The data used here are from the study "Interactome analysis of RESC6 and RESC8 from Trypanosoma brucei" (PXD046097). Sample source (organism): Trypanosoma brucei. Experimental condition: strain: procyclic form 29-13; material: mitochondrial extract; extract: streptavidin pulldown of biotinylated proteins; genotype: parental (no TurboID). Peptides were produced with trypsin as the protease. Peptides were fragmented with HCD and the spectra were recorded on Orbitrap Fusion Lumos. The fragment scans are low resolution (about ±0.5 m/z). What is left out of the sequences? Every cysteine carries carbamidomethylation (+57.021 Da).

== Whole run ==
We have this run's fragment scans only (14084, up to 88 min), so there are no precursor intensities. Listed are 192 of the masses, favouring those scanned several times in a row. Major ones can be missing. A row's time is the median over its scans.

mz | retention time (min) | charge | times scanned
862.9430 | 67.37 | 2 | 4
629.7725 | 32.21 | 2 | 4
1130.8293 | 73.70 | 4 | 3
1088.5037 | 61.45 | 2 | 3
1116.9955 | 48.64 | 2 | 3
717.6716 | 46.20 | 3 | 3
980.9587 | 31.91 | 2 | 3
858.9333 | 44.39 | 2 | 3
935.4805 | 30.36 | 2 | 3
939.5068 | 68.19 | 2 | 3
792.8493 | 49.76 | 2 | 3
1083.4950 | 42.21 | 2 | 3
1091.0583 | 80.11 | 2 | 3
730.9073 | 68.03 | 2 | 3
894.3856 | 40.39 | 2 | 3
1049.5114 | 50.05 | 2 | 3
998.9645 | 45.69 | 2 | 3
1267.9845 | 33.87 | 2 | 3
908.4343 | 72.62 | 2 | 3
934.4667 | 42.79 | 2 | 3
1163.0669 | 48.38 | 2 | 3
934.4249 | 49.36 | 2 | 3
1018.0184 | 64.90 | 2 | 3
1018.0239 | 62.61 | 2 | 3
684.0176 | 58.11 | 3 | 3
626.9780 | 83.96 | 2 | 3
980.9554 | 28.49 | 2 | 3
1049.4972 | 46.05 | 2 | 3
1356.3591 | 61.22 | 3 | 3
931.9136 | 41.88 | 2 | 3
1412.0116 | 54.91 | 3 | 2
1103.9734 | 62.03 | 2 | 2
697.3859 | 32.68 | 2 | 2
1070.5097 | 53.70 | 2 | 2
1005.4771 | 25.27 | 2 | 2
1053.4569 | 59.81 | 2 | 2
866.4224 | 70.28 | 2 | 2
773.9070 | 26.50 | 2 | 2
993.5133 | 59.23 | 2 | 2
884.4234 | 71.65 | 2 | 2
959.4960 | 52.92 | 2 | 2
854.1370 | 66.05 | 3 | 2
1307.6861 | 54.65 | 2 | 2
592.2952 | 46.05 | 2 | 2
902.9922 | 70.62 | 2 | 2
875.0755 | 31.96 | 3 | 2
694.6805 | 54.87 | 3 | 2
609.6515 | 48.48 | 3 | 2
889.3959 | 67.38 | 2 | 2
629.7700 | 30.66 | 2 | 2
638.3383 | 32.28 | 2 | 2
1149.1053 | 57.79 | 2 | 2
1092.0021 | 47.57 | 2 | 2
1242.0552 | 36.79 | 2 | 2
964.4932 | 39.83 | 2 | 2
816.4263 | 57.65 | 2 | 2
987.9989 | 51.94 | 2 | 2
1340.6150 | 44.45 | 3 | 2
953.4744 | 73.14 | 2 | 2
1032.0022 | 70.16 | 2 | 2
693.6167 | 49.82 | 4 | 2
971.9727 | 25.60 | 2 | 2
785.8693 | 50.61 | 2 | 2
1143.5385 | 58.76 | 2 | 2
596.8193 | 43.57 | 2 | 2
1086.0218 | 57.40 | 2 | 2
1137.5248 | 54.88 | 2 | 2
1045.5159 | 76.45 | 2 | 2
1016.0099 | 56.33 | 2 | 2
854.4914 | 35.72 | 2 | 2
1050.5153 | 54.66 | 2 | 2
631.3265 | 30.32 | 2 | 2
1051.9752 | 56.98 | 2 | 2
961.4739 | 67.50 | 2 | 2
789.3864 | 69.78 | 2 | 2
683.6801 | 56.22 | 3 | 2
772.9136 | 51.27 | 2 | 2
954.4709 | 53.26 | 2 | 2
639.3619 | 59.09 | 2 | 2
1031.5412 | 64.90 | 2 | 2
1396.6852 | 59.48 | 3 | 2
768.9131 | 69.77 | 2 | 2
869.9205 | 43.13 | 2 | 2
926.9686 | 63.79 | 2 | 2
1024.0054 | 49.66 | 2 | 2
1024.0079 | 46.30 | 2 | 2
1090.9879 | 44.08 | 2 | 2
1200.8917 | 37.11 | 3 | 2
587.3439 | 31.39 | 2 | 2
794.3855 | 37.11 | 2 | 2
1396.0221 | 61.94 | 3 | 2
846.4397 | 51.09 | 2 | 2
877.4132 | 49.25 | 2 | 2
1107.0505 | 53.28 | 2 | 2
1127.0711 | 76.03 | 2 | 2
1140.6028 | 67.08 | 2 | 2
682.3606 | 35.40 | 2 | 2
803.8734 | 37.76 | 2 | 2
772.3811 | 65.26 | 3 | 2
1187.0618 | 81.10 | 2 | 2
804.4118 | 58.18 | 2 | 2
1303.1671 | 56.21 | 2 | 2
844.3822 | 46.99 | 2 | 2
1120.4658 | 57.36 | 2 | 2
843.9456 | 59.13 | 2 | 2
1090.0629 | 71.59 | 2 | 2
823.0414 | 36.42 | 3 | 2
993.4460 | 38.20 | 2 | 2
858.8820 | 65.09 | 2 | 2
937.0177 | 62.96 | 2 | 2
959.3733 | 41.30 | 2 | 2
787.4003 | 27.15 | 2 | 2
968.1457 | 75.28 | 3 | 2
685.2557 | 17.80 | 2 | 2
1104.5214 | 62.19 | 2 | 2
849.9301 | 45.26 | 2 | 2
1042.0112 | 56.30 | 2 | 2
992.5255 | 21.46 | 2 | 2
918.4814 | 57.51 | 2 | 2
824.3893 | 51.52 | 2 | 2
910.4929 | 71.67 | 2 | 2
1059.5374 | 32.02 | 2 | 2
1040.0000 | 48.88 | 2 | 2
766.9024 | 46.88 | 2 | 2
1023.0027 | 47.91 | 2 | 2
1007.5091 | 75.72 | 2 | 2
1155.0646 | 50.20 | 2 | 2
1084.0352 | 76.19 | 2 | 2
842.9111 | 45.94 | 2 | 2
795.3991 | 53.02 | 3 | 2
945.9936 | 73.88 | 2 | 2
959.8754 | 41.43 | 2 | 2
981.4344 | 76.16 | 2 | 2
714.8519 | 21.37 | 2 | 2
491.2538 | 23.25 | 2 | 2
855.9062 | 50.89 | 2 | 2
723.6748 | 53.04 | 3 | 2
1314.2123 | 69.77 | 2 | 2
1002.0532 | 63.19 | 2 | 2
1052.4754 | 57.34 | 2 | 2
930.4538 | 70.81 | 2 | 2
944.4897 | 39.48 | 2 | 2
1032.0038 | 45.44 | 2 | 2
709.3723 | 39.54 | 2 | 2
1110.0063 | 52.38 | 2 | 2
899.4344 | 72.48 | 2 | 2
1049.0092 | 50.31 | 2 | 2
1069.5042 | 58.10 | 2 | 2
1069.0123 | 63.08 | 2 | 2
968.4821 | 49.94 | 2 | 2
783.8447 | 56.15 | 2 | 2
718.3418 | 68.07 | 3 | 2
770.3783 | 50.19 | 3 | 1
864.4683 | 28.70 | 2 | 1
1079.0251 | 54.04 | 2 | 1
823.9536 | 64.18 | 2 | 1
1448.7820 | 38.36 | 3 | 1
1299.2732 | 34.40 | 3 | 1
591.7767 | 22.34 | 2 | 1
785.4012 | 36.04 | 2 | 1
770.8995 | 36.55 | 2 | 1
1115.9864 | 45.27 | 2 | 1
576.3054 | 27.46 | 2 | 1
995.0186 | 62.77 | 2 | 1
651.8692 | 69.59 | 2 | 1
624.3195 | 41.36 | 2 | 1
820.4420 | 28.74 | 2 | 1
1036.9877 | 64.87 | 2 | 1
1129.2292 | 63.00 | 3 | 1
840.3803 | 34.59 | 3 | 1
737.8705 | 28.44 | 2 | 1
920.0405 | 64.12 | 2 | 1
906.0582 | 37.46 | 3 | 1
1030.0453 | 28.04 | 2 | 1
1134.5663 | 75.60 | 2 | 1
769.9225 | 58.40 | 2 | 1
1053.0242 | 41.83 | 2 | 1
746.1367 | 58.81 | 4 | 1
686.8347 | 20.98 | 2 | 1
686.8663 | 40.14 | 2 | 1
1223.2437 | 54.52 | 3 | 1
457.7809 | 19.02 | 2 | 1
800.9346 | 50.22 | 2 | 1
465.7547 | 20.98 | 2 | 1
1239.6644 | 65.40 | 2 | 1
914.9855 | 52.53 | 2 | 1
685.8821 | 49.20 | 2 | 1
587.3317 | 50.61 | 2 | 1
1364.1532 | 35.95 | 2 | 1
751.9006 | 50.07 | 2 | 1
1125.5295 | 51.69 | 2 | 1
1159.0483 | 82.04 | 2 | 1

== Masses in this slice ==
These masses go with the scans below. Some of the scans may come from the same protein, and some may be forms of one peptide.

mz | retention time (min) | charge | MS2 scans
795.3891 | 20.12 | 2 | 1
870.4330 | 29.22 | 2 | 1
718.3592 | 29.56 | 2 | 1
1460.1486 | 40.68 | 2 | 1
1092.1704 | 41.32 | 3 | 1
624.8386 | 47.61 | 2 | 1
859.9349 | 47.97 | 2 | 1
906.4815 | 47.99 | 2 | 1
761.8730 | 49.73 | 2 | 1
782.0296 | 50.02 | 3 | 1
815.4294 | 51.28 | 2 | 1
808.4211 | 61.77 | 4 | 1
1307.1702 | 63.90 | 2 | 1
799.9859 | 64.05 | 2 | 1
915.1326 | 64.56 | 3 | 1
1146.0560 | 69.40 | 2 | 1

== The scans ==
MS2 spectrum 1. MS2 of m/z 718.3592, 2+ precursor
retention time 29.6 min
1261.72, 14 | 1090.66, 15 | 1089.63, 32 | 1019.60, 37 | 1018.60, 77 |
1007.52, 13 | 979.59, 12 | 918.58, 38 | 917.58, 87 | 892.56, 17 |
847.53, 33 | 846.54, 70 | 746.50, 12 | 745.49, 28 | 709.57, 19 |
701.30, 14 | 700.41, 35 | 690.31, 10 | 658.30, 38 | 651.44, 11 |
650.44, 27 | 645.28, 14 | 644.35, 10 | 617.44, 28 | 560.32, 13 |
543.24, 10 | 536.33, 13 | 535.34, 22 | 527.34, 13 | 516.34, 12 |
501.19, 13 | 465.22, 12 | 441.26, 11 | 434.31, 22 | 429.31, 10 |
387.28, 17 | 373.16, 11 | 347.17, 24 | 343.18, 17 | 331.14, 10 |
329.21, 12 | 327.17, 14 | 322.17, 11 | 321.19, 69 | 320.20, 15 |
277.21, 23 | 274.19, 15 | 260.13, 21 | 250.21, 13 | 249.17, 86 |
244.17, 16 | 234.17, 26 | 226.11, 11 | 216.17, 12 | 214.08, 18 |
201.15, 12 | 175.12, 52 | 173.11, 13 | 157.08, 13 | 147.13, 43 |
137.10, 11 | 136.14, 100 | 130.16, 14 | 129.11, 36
Interpretation: SSGDATATQTELVR
Posterior probability: 0.99
Other contenders: none
Protein: Uncharacterized protein (Tb11.01.6610, Q381T8)
Peak identities: 274.19 = y2 +VR, 387.28 = y3 +L, 516.34 = y4 +E, 617.44 = y5 +T, 745.49 = y6 +Q, 846.54 = y7 +T, 917.58 = y8 +A, 1018.60 = y9 +T, 1089.63 = y10 +A, 1261.72 = y12 +GD, 347.17 = b4, 157.08 = b2-H2O, 214.08 = b3-H2O, 329.21 = b4-H2O, 501.19 = b6-H2O, 147.13 = a2, 175.12 = b2 or y1, 709.57 = precursor-H2O++, 746.50 = y6 13C, 847.53 = y7 13C, 918.58 = y8 13C, 1019.60 = y9 13C, 1090.66 = y10 13C

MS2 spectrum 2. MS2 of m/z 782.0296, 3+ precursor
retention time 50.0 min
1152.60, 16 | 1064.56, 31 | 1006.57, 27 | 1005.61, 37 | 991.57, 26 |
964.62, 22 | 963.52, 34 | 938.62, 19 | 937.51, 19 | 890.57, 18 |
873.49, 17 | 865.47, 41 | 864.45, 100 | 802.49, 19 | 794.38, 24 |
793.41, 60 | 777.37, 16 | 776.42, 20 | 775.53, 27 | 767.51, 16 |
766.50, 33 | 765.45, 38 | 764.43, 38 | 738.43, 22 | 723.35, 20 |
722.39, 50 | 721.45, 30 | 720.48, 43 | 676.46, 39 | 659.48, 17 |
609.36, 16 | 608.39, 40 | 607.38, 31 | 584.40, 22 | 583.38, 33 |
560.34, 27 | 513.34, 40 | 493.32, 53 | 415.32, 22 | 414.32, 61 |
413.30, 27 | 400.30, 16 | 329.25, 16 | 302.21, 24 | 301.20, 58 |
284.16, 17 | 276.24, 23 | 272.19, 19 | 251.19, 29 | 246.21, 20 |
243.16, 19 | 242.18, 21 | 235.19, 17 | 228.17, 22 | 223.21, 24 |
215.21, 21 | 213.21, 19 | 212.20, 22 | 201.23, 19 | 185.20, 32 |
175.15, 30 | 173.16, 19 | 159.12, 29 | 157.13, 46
Interpretation: YHIVYVDDFQTVAANDSCAR
Posterior probability: 0.99
Other contenders: none
Protein: Cytochrome C oxidase subunit IV (PMID:12467979) (trCOIV, Q4GYG7)
Peak identities: 175.15 = y1 +R, 246.21 = y2 +A, 493.32 = y4 +SC, 608.39 = y5 +D, 722.39 = y6 +N, 793.41 = y7 +A, 864.45 = y8 +A, 963.52 = y9 +V, 1064.56 = y10 +T, 301.20 = b2 +YH, 414.32 = b3 +I, 513.34 = b4 +V, 676.46 = b5 +Y, 775.53 = b6 +V, 890.57 = b7 +D, 1005.61 = b8 +D, 1152.60 = b9 +F, 157.13 = y1-H2O, 415.32 = b3 13C, 609.36 = y5 13C, 723.35 = y6 13C, 794.38 = y7 13C, 865.47 = y8 13C, 964.62 = y9 13C, 1006.57 = b8 13C

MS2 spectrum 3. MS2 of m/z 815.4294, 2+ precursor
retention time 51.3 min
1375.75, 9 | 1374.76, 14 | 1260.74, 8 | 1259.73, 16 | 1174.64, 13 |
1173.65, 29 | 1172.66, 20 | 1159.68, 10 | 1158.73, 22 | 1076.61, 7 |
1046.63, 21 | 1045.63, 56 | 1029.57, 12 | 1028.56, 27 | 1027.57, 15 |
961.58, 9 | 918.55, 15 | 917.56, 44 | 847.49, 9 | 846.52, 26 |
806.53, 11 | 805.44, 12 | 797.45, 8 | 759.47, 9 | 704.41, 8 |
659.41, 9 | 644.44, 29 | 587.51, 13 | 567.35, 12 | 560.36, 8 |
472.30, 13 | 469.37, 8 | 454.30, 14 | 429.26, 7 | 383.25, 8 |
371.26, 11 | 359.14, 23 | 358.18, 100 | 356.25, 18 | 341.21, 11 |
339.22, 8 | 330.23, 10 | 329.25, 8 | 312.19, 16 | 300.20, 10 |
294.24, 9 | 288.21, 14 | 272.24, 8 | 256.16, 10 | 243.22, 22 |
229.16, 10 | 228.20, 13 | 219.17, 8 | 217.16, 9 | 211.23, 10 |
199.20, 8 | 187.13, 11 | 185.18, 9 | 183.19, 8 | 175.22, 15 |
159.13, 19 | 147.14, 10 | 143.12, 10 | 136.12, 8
Interpretation: AALDTIQASDLNELR
Posterior probability: 0.99
Other contenders: none
Protein: Dynein heavy chain, putative (Tb11.01.3010, Q383F6)
Peak identities: 175.22 = y1 +R, 288.21 = y2 +L, 644.44 = y5 +LNE, 759.47 = y6 +D, 846.52 = y7 +S, 917.56 = y8 +A, 1045.63 = y9 +Q, 1158.73 = y10 +I, 1259.73 = y11 +T, 1374.76 = y12 +D, 143.12 = b2 +AA, 256.16 = b3 +L, 371.26 = b4 +D, 472.30 = b5 +T, 1027.57 = y9-H2O, 1028.56 = y9-NH3, 454.30 = b5-H2O, 567.35 = b6-H2O, 228.20 = a3, 847.49 = y7 13C, 918.55 = y8 13C, 1029.57 = y9-NH3 13C, 1046.63 = y9 13C, 1159.68 = y10 13C, 1260.74 = y11 13C, 1375.75 = y12 13C

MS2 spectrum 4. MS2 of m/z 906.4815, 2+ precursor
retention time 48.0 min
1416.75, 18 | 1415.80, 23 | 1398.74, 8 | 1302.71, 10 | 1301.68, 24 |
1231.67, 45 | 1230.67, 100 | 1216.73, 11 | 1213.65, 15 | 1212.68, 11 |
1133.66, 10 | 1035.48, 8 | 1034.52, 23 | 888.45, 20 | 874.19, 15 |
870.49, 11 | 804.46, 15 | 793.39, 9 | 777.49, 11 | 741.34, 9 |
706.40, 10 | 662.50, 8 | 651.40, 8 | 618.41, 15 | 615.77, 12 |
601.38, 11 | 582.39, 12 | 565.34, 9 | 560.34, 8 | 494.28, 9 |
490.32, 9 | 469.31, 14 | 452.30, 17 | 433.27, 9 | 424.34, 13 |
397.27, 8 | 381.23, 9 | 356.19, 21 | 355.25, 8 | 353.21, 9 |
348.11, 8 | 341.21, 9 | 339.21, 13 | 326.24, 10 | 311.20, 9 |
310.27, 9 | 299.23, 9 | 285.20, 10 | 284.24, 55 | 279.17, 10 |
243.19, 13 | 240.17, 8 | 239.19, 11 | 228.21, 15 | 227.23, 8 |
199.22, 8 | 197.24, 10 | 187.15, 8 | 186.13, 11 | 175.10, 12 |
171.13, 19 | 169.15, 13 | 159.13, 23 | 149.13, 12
Interpretation: GLLINAPVETGEQQNTK
Posterior probability: 0.99
Other contenders: none
Protein: Dynein heavy chain, putative (Tb11.01.3010, Q383F6)
Peak identities: 490.32 = y4, 618.41 = y5 +Q, 804.46 = y7 +GE, 1034.52 = y9 +ET, 1133.66 = y10 +V, 1230.67 = y11 +P, 615.77 = y11++, 1301.68 = y12 +A, 1415.80 = y13 +N, 171.13 = b2 +GL, 284.24 = b3 +L, 397.27 = b4 +I, 582.39 = b6 +NA, 601.38 = y5-NH3, 888.45 = y8-NH3, 1212.68 = y11-H2O, 1213.65 = y11-NH3, 1398.74 = y13-NH3, 494.28 = b5-NH3, 565.34 = b6-NH3, 662.50 = b7-NH3, 651.40 = y12++ or a7, 1035.48 = y9 13C, 1231.67 = y11 13C, 1302.71 = y12 13C, 1416.75 = y13 13C

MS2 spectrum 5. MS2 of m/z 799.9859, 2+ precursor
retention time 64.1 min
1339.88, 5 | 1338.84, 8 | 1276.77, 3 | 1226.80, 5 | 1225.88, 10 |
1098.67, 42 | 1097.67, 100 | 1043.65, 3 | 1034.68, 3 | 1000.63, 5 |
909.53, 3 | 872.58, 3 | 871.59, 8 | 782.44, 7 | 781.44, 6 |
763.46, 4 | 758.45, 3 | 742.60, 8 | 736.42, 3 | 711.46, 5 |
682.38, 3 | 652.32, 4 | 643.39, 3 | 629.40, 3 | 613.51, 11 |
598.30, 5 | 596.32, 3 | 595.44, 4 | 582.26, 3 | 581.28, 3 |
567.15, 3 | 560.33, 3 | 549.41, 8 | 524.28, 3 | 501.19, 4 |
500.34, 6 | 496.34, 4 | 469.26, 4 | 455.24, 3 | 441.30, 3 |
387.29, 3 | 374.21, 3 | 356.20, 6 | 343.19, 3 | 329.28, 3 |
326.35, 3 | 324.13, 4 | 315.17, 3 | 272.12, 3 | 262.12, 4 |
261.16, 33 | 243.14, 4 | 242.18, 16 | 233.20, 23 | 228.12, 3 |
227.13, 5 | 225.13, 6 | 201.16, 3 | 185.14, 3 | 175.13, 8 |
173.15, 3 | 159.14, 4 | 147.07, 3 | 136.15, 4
Interpretation: IFLKPEEIELLVR
Posterior probability: 0.99
Other contenders: none
Protein: EF-hand domain-containing protein (Tb11.02.4320, Q385C3)
Peak identities: 175.13 = y1 +R, 387.29 = y3 +LV, 500.34 = y4 +L, 629.40 = y5 +E, 742.60 = y6 +I, 871.59 = y7 +E, 1000.63 = y8 +E, 1097.67 = y9 +P, 549.41 = y9++, 1225.88 = y10 +K, 613.51 = y10++, 1338.84 = y11 +L, 261.16 = b2 +IF, 374.21 = b3 +L, 356.20 = b3-H2O, 711.46 = b6-NH3, 233.20 = a2, 872.58 = y7 13C, 1098.67 = y9 13C, 1226.80 = y10 13C, 1339.88 = y11 13C

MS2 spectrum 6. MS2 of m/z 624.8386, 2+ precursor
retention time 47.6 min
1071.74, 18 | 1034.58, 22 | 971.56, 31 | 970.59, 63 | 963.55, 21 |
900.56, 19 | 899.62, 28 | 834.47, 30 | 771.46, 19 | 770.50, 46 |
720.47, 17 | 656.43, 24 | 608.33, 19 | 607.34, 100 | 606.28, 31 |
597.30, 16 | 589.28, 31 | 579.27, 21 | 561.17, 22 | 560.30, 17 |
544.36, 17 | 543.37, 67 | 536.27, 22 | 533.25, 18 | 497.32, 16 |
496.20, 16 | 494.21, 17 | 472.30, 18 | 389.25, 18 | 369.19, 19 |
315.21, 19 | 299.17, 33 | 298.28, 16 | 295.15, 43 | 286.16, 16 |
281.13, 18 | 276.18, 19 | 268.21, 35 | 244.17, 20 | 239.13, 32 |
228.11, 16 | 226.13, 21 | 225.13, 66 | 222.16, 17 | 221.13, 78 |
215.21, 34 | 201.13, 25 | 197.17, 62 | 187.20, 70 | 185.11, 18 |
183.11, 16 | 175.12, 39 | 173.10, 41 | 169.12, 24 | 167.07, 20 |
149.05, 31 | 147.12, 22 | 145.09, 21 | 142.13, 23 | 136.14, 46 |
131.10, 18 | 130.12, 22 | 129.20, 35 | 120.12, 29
Interpretation: LTAENIAM[Oxidation]LTR
Posterior probability: 0.99
Other contenders: none
Protein: EF-hand domain-containing protein (Tb11.02.4320, Q385C3)
Peak identities: 175.12 = y1 +R, 276.18 = y2 +T, 389.25 = y3 +L, 536.27 = y4 +M[Oxidation], 607.34 = y5 +A, 720.47 = y6 +I, 834.47 = y7 +N, 963.55 = y8 +E, 1034.58 = y9 +A, 215.21 = b2 +LT, 286.16 = b3 +A, 197.17 = b2-H2O, 268.21 = b3-H2O, 187.20 = a2, 608.33 = y5 13C

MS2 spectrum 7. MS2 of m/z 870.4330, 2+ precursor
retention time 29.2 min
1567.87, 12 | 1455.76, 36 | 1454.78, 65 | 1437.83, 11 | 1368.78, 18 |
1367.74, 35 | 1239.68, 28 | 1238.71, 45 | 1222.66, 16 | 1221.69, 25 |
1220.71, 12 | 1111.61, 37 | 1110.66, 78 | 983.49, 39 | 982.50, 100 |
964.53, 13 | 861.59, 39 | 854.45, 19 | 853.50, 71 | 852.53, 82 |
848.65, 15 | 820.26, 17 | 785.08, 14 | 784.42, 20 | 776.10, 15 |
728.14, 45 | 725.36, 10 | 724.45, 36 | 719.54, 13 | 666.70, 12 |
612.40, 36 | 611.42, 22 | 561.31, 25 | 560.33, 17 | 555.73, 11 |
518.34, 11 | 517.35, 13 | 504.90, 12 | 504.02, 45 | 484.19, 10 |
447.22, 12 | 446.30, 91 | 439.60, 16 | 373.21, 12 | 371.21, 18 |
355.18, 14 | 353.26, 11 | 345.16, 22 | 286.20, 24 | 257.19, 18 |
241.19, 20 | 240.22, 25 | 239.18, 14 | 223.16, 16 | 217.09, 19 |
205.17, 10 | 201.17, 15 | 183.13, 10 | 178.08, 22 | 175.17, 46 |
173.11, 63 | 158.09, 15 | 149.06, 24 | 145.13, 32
Interpretation: TALSEQKEEYDTAVR
Posterior probability: 0.99
Other contenders: none
Protein: ODAD1 central coiled coil region domain-containing protein (Tb11.01.7750, Q381H7)
Peak identities: 175.17 = y1 +R, 446.30 = y4 +TAV, 561.31 = y5 +D, 724.45 = y6 +Y, 853.50 = y7 +E, 982.50 = y8 +E, 1110.66 = y9 +K, 1238.71 = y10 +Q, 1367.74 = y11 +E, 1454.78 = y12 +S, 728.14 = y12++, 1567.87 = y13 +L, 784.42 = y13++, 820.26 = y14++ +A, 173.11 = b2 +TA, 286.20 = b3 +L, 373.21 = b4 +S, 158.09 = y1-NH3, 257.19 = y2-NH3, 964.53 = y8-H2O, 1220.71 = y10-H2O, 1221.69 = y10-NH3, 355.18 = b4-H2O, 612.40 = b6-H2O, 145.13 = a2, 345.16 = y3 or a4, 861.59 = precursor-H2O++, 447.22 = y4 13C, 725.36 = y6 13C, 854.45 = y7 13C, 983.49 = y8 13C, 1111.61 = y9 13C, 1222.66 = y10-NH3 13C, 1239.68 = y10 13C, 1368.78 = y11 13C, 1455.76 = y12 13C

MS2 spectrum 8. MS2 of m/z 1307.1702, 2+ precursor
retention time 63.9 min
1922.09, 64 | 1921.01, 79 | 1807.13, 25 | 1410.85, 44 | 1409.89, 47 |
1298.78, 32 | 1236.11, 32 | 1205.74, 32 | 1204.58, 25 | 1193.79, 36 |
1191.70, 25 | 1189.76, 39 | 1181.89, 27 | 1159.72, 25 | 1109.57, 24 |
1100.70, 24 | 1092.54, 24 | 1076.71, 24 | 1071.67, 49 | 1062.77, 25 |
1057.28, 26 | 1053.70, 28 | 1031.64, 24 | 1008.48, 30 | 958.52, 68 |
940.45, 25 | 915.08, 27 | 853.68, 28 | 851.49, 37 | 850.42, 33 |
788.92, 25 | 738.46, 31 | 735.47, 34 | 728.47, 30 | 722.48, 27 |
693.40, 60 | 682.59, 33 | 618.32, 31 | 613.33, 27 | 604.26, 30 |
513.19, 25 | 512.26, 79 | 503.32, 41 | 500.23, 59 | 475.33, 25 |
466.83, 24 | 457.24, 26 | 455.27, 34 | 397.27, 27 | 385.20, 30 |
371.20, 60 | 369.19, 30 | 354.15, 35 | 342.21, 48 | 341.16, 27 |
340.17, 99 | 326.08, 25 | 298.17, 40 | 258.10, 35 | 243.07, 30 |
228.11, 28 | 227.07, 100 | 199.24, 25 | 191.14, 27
Interpretation: IEQELDTEIKPIPAEVDPELYTA
Posterior probability: 0.99
Other contenders: none
Protein: Probable eukaryotic initiation factor 4A (Tb10.70.3290, Q38BK1)
Peak identities: 191.14 = y2 +TA, 354.15 = y3 +Y, 693.40 = y6 +PEL, 1204.58 = y11, 243.07 = b2 +IE, 371.20 = b3 +Q, 500.23 = b4 +E, 613.33 = b5 +L, 728.47 = b6 +D, 958.52 = b8 +TE, 1071.67 = b9 +I, 1409.89 = b12 +KPI, 1921.01 = b17, 940.45 = b8-H2O, 1410.85 = b12 13C, 1922.09 = b17 13C

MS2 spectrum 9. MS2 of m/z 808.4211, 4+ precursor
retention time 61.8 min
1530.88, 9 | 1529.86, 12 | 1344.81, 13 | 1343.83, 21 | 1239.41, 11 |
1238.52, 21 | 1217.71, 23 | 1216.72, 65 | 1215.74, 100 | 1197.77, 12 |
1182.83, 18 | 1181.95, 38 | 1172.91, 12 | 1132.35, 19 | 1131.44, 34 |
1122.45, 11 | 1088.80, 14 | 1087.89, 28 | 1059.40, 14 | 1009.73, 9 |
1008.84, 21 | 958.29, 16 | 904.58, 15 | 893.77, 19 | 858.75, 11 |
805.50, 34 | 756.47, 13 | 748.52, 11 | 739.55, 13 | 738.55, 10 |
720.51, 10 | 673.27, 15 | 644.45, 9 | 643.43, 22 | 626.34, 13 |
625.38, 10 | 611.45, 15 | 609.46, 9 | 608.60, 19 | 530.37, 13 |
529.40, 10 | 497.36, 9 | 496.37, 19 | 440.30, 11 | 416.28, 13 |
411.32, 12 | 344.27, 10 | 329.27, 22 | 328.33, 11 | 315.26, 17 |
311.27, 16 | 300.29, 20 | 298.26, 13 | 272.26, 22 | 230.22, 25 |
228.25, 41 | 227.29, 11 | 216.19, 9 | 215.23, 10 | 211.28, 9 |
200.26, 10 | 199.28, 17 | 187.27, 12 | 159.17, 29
Interpretation: unassigned

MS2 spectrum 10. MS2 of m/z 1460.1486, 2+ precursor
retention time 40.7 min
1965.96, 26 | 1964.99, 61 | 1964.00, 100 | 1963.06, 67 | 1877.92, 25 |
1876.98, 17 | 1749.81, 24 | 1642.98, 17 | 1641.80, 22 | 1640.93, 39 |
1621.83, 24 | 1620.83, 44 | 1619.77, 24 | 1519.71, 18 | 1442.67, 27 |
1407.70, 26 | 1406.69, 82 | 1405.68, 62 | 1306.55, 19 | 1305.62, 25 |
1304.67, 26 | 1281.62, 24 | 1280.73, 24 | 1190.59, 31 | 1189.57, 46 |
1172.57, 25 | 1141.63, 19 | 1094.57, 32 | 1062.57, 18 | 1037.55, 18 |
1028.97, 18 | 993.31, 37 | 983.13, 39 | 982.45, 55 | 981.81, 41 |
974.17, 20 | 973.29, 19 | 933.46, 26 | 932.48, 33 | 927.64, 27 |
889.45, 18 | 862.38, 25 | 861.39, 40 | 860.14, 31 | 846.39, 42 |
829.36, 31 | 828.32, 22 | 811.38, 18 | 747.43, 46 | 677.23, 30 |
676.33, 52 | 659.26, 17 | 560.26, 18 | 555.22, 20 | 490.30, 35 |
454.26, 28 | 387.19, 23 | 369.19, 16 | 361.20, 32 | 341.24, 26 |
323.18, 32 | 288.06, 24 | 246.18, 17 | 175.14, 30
Interpretation: ESAVESNEPVQETITDQEAN[Deamidated]AGEEGER
Posterior probability: 0.75
Other contenders: ESAVESNEPVQETITDQEANAGEEGER picked at isotope +1, probability 0.10; ESAVESNEPVQETITDQ[Deamidated]EANAGEEGER, probability 0.05
Protein: Adenosine transporter, putative (Tb09.160.5480, Q38EK0)
Peak identities (top candidate): 175.14 = y1 +R, 361.20 = y3 +GE, 490.30 = y4 +E, 676.33 = y6 +GE, 747.43 = y7 +A, 862.38 = y8 +N[Deamidated], 933.46 = y9 +A, 1062.57 = y10 +E, 1190.59 = y11 +Q, 1305.62 = y12 +D, 1406.69 = y13 +T, 1519.71 = y14 +I, 1620.83 = y15 +T, 1749.81 = y16 +E, 1877.92 = y17 +Q, 1037.55 = y19++ +PV, 288.06 = b3 +ESA, 387.19 = b4 +V, 846.39 = b8, 659.26 = y6-NH3, 1172.57 = y11-H2O, 369.19 = b4-H2O, 828.32 = b8-H2O, 829.36 = b8-NH3, 1281.62 = b12-H2O, 677.23 = y6 13C, 1306.55 = y12 13C, 1407.70 = y13 13C, 1621.83 = y15 13C

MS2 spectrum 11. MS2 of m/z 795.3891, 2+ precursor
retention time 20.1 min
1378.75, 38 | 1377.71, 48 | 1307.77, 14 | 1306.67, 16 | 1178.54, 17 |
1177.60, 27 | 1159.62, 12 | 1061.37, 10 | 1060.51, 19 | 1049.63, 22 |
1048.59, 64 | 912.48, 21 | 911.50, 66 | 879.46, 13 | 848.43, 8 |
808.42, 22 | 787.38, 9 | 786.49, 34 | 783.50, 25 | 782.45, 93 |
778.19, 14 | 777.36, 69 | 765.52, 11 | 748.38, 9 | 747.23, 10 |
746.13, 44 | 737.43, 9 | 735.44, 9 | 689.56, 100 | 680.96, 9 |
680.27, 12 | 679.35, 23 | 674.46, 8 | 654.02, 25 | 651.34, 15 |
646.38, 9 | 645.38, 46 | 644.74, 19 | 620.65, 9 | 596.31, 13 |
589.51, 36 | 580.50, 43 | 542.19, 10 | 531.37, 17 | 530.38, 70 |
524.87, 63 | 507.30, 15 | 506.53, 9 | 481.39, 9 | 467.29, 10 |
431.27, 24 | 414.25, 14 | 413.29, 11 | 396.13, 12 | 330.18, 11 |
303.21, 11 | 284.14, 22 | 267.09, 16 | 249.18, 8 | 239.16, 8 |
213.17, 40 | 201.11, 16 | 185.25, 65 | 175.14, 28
Interpretation: VIAEEHEHDVQQR
Posterior probability: 0.99
Other contenders: none
Protein: ODAD1 central coiled coil region domain-containing protein (Tb11.01.7750, Q381H7)
Peak identities: 175.14 = y1 +R, 303.21 = y2 +Q, 431.27 = y3 +Q, 530.38 = y4 +V, 645.38 = y5 +D, 782.45 = y6 +H, 911.50 = y7 +E, 1048.59 = y8 +H, 524.87 = y8++, 1177.60 = y9 +E, 589.51 = y9++, 1306.67 = y10 +E, 654.02 = y10++, 1377.71 = y11 +A, 689.56 = y11++, 746.13 = y12++ +I, 213.17 = b2 +VI, 284.14 = b3 +A, 413.29 = b4 +E, 542.19 = b5 +E, 679.35 = b6 +H, 808.42 = b7 +E, 1060.51 = b9 +HD, 1159.62 = b10 +V, 414.25 = y3-NH3, 185.25 = a2, 651.34 = a6, 580.50 = b10++ or y9-H2O++, 786.49 = precursor-H2O++, 531.37 = y4 13C, 646.38 = y5 13C, 680.27 = b6 13C, 783.50 = y6 13C, 912.48 = y7 13C, 1049.63 = y8 13C, 1061.37 = b9 13C, 1178.54 = y9 13C, 1307.77 = y10 13C, 1378.75 = y11 13C

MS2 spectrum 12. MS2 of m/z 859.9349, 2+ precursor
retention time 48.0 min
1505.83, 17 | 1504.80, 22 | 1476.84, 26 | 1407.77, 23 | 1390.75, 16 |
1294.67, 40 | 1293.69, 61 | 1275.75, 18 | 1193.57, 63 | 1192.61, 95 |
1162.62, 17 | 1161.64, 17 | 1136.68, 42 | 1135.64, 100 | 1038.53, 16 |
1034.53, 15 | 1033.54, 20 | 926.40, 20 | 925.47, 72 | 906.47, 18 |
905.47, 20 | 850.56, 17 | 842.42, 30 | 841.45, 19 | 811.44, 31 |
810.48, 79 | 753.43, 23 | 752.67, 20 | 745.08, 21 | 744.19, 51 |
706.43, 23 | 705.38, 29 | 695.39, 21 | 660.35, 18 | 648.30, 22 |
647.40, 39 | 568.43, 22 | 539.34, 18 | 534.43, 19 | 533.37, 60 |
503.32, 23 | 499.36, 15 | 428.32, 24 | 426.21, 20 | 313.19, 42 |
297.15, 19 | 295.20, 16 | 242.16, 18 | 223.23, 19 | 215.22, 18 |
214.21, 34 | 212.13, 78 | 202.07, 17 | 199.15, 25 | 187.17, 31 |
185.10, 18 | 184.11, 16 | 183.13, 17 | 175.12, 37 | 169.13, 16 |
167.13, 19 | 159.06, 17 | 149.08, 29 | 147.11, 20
Interpretation: LTPNTGPIDYNPNFR
Posterior probability: 0.99
Other contenders: none
Protein: Dynein heavy chain, putative (Tb11.01.3010, Q383F6)
Peak identities: 175.12 = y1 +R, 533.37 = y4 +PNF, 647.40 = y5 +N, 810.48 = y6 +Y, 925.47 = y7 +D, 1038.53 = y8 +I, 1135.64 = y9 +P, 568.43 = y9++, 1192.61 = y10 +G, 1293.69 = y11 +T, 1407.77 = y12 +N, 1504.80 = y13 +P, 215.22 = b2 +LT, 426.21 = b4 +PN, 1275.75 = y11-H2O, 1390.75 = y12-NH3, 295.20 = b3-NH3, 187.17 = a2, 499.36 = a5, 534.43 = y4 13C, 648.30 = y5 13C, 811.44 = y6 13C, 926.40 = y7 13C, 1136.68 = y9 13C, 1193.57 = y10 13C, 1294.67 = y11 13C, 1505.83 = y13 13C

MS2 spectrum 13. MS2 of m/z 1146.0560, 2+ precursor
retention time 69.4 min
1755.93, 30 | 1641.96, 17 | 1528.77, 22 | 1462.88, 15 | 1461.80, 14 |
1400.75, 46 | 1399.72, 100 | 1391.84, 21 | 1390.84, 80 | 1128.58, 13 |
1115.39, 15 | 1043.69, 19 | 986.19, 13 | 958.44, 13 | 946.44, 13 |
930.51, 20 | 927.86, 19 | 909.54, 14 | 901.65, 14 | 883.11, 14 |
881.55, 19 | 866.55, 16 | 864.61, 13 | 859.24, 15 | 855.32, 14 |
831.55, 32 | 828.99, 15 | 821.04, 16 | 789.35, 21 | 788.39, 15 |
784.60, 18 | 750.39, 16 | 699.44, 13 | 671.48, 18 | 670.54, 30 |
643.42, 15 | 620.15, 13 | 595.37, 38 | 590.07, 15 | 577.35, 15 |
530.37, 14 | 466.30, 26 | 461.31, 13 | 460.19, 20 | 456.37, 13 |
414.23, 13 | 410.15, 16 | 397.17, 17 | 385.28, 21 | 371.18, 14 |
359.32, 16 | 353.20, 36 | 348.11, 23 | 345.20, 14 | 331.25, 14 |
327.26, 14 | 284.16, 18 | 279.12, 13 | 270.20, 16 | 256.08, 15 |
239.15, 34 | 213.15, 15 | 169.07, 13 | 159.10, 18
Interpretation: TGGEDPDASAPSYLVDIDEVIK
Posterior probability: 0.90
Other contenders: none
Protein: Uncharacterized protein (Tb11.01.1140, Q383Z2)
Peak identities: 359.32 = y3 +VIK, 831.55 = y7, 930.51 = y8 +V, 1043.69 = y9 +L, 1390.84 = y12 +PSY, 1461.80 = y13 +A, 159.10 = b2 +TG, 345.20 = b4 +GE, 460.19 = b5 +D, 699.44 = y6-NH3, 327.26 = b4-H2O, 1391.84 = y12 13C, 1462.88 = y13 13C

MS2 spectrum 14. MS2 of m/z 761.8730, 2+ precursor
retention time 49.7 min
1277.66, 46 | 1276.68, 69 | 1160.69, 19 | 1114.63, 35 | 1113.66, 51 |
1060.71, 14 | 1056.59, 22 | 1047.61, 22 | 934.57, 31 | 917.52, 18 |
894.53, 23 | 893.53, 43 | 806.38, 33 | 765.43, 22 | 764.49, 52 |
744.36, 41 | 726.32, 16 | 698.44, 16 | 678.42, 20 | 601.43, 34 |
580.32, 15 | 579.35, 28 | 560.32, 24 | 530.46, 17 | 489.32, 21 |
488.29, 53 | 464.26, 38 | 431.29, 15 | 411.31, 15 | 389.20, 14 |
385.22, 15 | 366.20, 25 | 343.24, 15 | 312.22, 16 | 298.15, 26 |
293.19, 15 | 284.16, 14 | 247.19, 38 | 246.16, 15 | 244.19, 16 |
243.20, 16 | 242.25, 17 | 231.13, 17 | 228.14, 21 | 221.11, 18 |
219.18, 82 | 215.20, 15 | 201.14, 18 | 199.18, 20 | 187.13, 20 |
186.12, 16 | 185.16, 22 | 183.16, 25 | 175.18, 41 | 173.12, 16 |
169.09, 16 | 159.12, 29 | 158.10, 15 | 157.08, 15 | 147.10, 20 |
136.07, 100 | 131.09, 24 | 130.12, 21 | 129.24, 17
Interpretation: FVYGYEYLGAQGR
Posterior probability: 0.99
Other contenders: none
Protein: Dynein heavy chain, putative (Tb11.01.3010, Q383F6)
Peak identities: 175.18 = y1 +R, 431.29 = y4 +AQG, 488.29 = y5 +G, 601.43 = y6 +L, 764.49 = y7 +Y, 893.53 = y8 +E, 1056.59 = y9 +Y, 1113.66 = y10 +G, 1276.68 = y11 +Y, 247.19 = b2 +FV, 215.20 = y2-NH3, 343.24 = y3-NH3, 219.18 = a2, 136.07 = Y immonium, 489.32 = y5 13C, 765.43 = y7 13C, 894.53 = y8 13C, 1114.63 = y10 13C, 1277.66 = y11 13C

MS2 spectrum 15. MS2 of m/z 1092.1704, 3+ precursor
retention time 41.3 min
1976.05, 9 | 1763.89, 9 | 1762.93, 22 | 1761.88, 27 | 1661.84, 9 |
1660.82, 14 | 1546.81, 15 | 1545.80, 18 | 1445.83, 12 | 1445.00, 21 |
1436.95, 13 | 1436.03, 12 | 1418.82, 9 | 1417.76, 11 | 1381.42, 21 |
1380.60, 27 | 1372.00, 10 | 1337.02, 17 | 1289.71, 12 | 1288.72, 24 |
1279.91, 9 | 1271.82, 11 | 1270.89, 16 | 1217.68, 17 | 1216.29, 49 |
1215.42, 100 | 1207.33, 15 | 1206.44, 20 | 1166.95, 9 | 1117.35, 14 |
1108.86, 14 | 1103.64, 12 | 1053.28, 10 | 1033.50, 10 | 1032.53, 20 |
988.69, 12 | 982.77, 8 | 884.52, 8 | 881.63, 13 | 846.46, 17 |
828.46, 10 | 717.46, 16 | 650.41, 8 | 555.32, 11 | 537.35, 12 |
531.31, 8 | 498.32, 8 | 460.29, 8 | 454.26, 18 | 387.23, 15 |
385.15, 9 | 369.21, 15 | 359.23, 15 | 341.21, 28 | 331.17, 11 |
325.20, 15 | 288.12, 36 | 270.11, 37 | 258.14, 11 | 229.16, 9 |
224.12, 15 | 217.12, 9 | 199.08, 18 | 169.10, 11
Interpretation: ESAVESNEPVQETITDQEANAGEEGERVEK
Posterior probability: 0.99
Other contenders: none
Protein: Adenosine transporter, putative (Tb09.160.5480, Q38EK0)
Peak identities: 531.31 = y4, 717.46 = y6 +GE, 1032.53 = y9 +GEE, 1103.64 = y10 +A, 1217.68 = y11 +N, 1288.72 = y12 +A, 1417.76 = y13 +E, 1545.80 = y14 +Q, 1660.82 = y15 +D, 1761.88 = y16 +T, 881.63 = y16++, 1976.05 = y18 +TI, 988.69 = y18++, 1053.28 = y19++ +E, 1117.35 = y20++ +Q, 1166.95 = y21++ +V, 1337.02 = y24++ +NEP, 1380.60 = y25++ +S, 1445.00 = y26++ +E, 217.12 = b2 +ES, 288.12 = b3 +A, 387.23 = b4 +V, 650.41 = b12++, 258.14 = y2-H2O, 199.08 = b2-H2O, 270.11 = b3-H2O, 369.21 = b4-H2O, 498.32 = b5-H2O, 828.46 = b8-H2O or y7-H2O, 846.46 = b8 or y7, 1215.42 = y22++ or b23++, 1270.89 = y23-H2O++ or b24-H2O++, 1279.91 = y23++ or b24++, 1033.50 = y9 13C, 1289.71 = y12 13C, 1418.82 = y13 13C, 1546.81 = y14 13C, 1661.84 = y15 13C, 1762.93 = y16 13C

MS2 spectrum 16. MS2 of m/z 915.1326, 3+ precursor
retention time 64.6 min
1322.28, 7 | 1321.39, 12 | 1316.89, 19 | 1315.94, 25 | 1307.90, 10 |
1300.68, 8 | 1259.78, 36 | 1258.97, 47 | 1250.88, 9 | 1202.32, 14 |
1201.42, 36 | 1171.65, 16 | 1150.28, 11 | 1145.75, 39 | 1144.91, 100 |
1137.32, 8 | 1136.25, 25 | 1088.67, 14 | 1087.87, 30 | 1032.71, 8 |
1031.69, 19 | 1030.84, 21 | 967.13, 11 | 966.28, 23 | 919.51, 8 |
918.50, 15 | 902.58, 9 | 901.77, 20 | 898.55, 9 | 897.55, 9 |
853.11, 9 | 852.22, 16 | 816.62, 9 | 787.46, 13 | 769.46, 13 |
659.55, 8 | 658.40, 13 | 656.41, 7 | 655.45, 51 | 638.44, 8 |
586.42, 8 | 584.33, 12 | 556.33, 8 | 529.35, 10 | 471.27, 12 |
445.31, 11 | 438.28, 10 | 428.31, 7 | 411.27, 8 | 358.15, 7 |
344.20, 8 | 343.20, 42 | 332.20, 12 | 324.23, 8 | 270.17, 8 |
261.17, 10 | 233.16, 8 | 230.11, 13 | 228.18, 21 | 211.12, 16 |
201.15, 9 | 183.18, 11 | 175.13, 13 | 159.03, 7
Interpretation: INDINNEEVATRDDIIMEELLQR
Posterior probability: 0.99
Other contenders: none
Protein: Uncharacterized protein (Tb11.01.6610, Q381T8)
Peak identities: 175.13 = y1 +R, 529.35 = y4 +LLQ, 658.40 = y5 +E, 787.46 = y6 +E, 918.50 = y7 +M, 816.62 = y13++, 852.22 = y14++ +A, 901.77 = y15++ +V, 966.28 = y16++ +E, 1030.84 = y17++ +E, 1087.87 = y18++ +N, 1144.91 = y19++ +N, 1201.42 = y20++ +I, 1258.97 = y21++ +D, 1315.94 = y22++ +N, 228.18 = b2 +IN, 343.20 = b3 +D, 769.46 = y6-H2O, 211.12 = b2-NH3, 438.28 = b4-H2O, 428.31 = a4, 919.51 = y7 13C

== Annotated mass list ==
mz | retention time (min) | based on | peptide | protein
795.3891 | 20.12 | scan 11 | VIAEEHEHDVQQR | ODAD1 central coiled coil region domain-containing protein (Q381H7)
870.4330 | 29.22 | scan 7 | TALSEQKEEYDTAVR | ODAD1 central coiled coil region domain-containing protein (Q381H7)
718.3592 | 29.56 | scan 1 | SSGDATATQTELVR | Uncharacterized protein (Q381T8)
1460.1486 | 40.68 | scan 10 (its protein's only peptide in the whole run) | ESAVESNEPVQETITDQEAN[Deamidated]AGEEGER (uncertain) | Adenosine transporter, putative (Q38EK0) (rests on one peptide)
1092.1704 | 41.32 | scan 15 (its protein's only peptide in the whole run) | ESAVESNEPVQETITDQEANAGEEGERVEK | Adenosine transporter, putative (Q38EK0) (rests on one peptide)
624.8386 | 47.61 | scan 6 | LTAENIAM[Oxidation]LTR | EF-hand domain-containing protein (Q385C3)
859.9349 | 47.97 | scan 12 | LTPNTGPIDYNPNFR | Dynein heavy chain, putative (Q383F6)
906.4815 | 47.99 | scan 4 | GLLINAPVETGEQQNTK | Dynein heavy chain, putative (Q383F6)
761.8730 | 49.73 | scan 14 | FVYGYEYLGAQGR | Dynein heavy chain, putative (Q383F6)
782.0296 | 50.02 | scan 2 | YHIVYVDDFQTVAANDSCAR | trCOIV
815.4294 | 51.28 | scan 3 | AALDTIQASDLNELR | Dynein heavy chain, putative (Q383F6)
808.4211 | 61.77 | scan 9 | unlabelled | -
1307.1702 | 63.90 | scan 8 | IEQELDTEIKPIPAEVDPELYTA | Probable eukaryotic initiation factor 4A (Q38BK1)
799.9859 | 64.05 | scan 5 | IFLKPEEIELLVR | EF-hand domain-containing protein (Q385C3)
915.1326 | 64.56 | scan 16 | INDINNEEVATRDDIIMEELLQR | Uncharacterized protein (Q381T8)
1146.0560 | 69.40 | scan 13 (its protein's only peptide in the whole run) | TGGEDPDASAPSYLVDIDEVIK | Uncharacterized protein (Q383Z2) (rests on one peptide)

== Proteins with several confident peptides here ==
- Scans 1 and 16: 2 peptides of Uncharacterized protein (Tb11.01.6610, Q381T8). These scans cover residues 309-331 and 598-611 of its 823 residues.
- Scans 3, 4, 12 and 14: 4 peptides of Dynein heavy chain, putative (Tb11.01.3010, Q383F6). These scans cover residues 1175-1191, 1448-1460, 2840-2854 and 3250-3264 of its 4242 residues.
- Scans 5 and 6: 2 peptides of EF-hand domain-containing protein (Tb11.02.4320, Q385C3). These scans cover residues 280-290 and 409-421 of its 954 residues.
- Scans 7 and 11: 2 peptides of ODAD1 central coiled coil region domain-containing protein (Tb11.01.7750, Q381H7). These scans cover residues 206-220 and 351-363 of its 634 residues.
- Scans 10 and 15: 2 peptides of Adenosine transporter, putative (Tb09.160.5480, Q38EK0). These scans cover residues 232-261 of its 462 residues.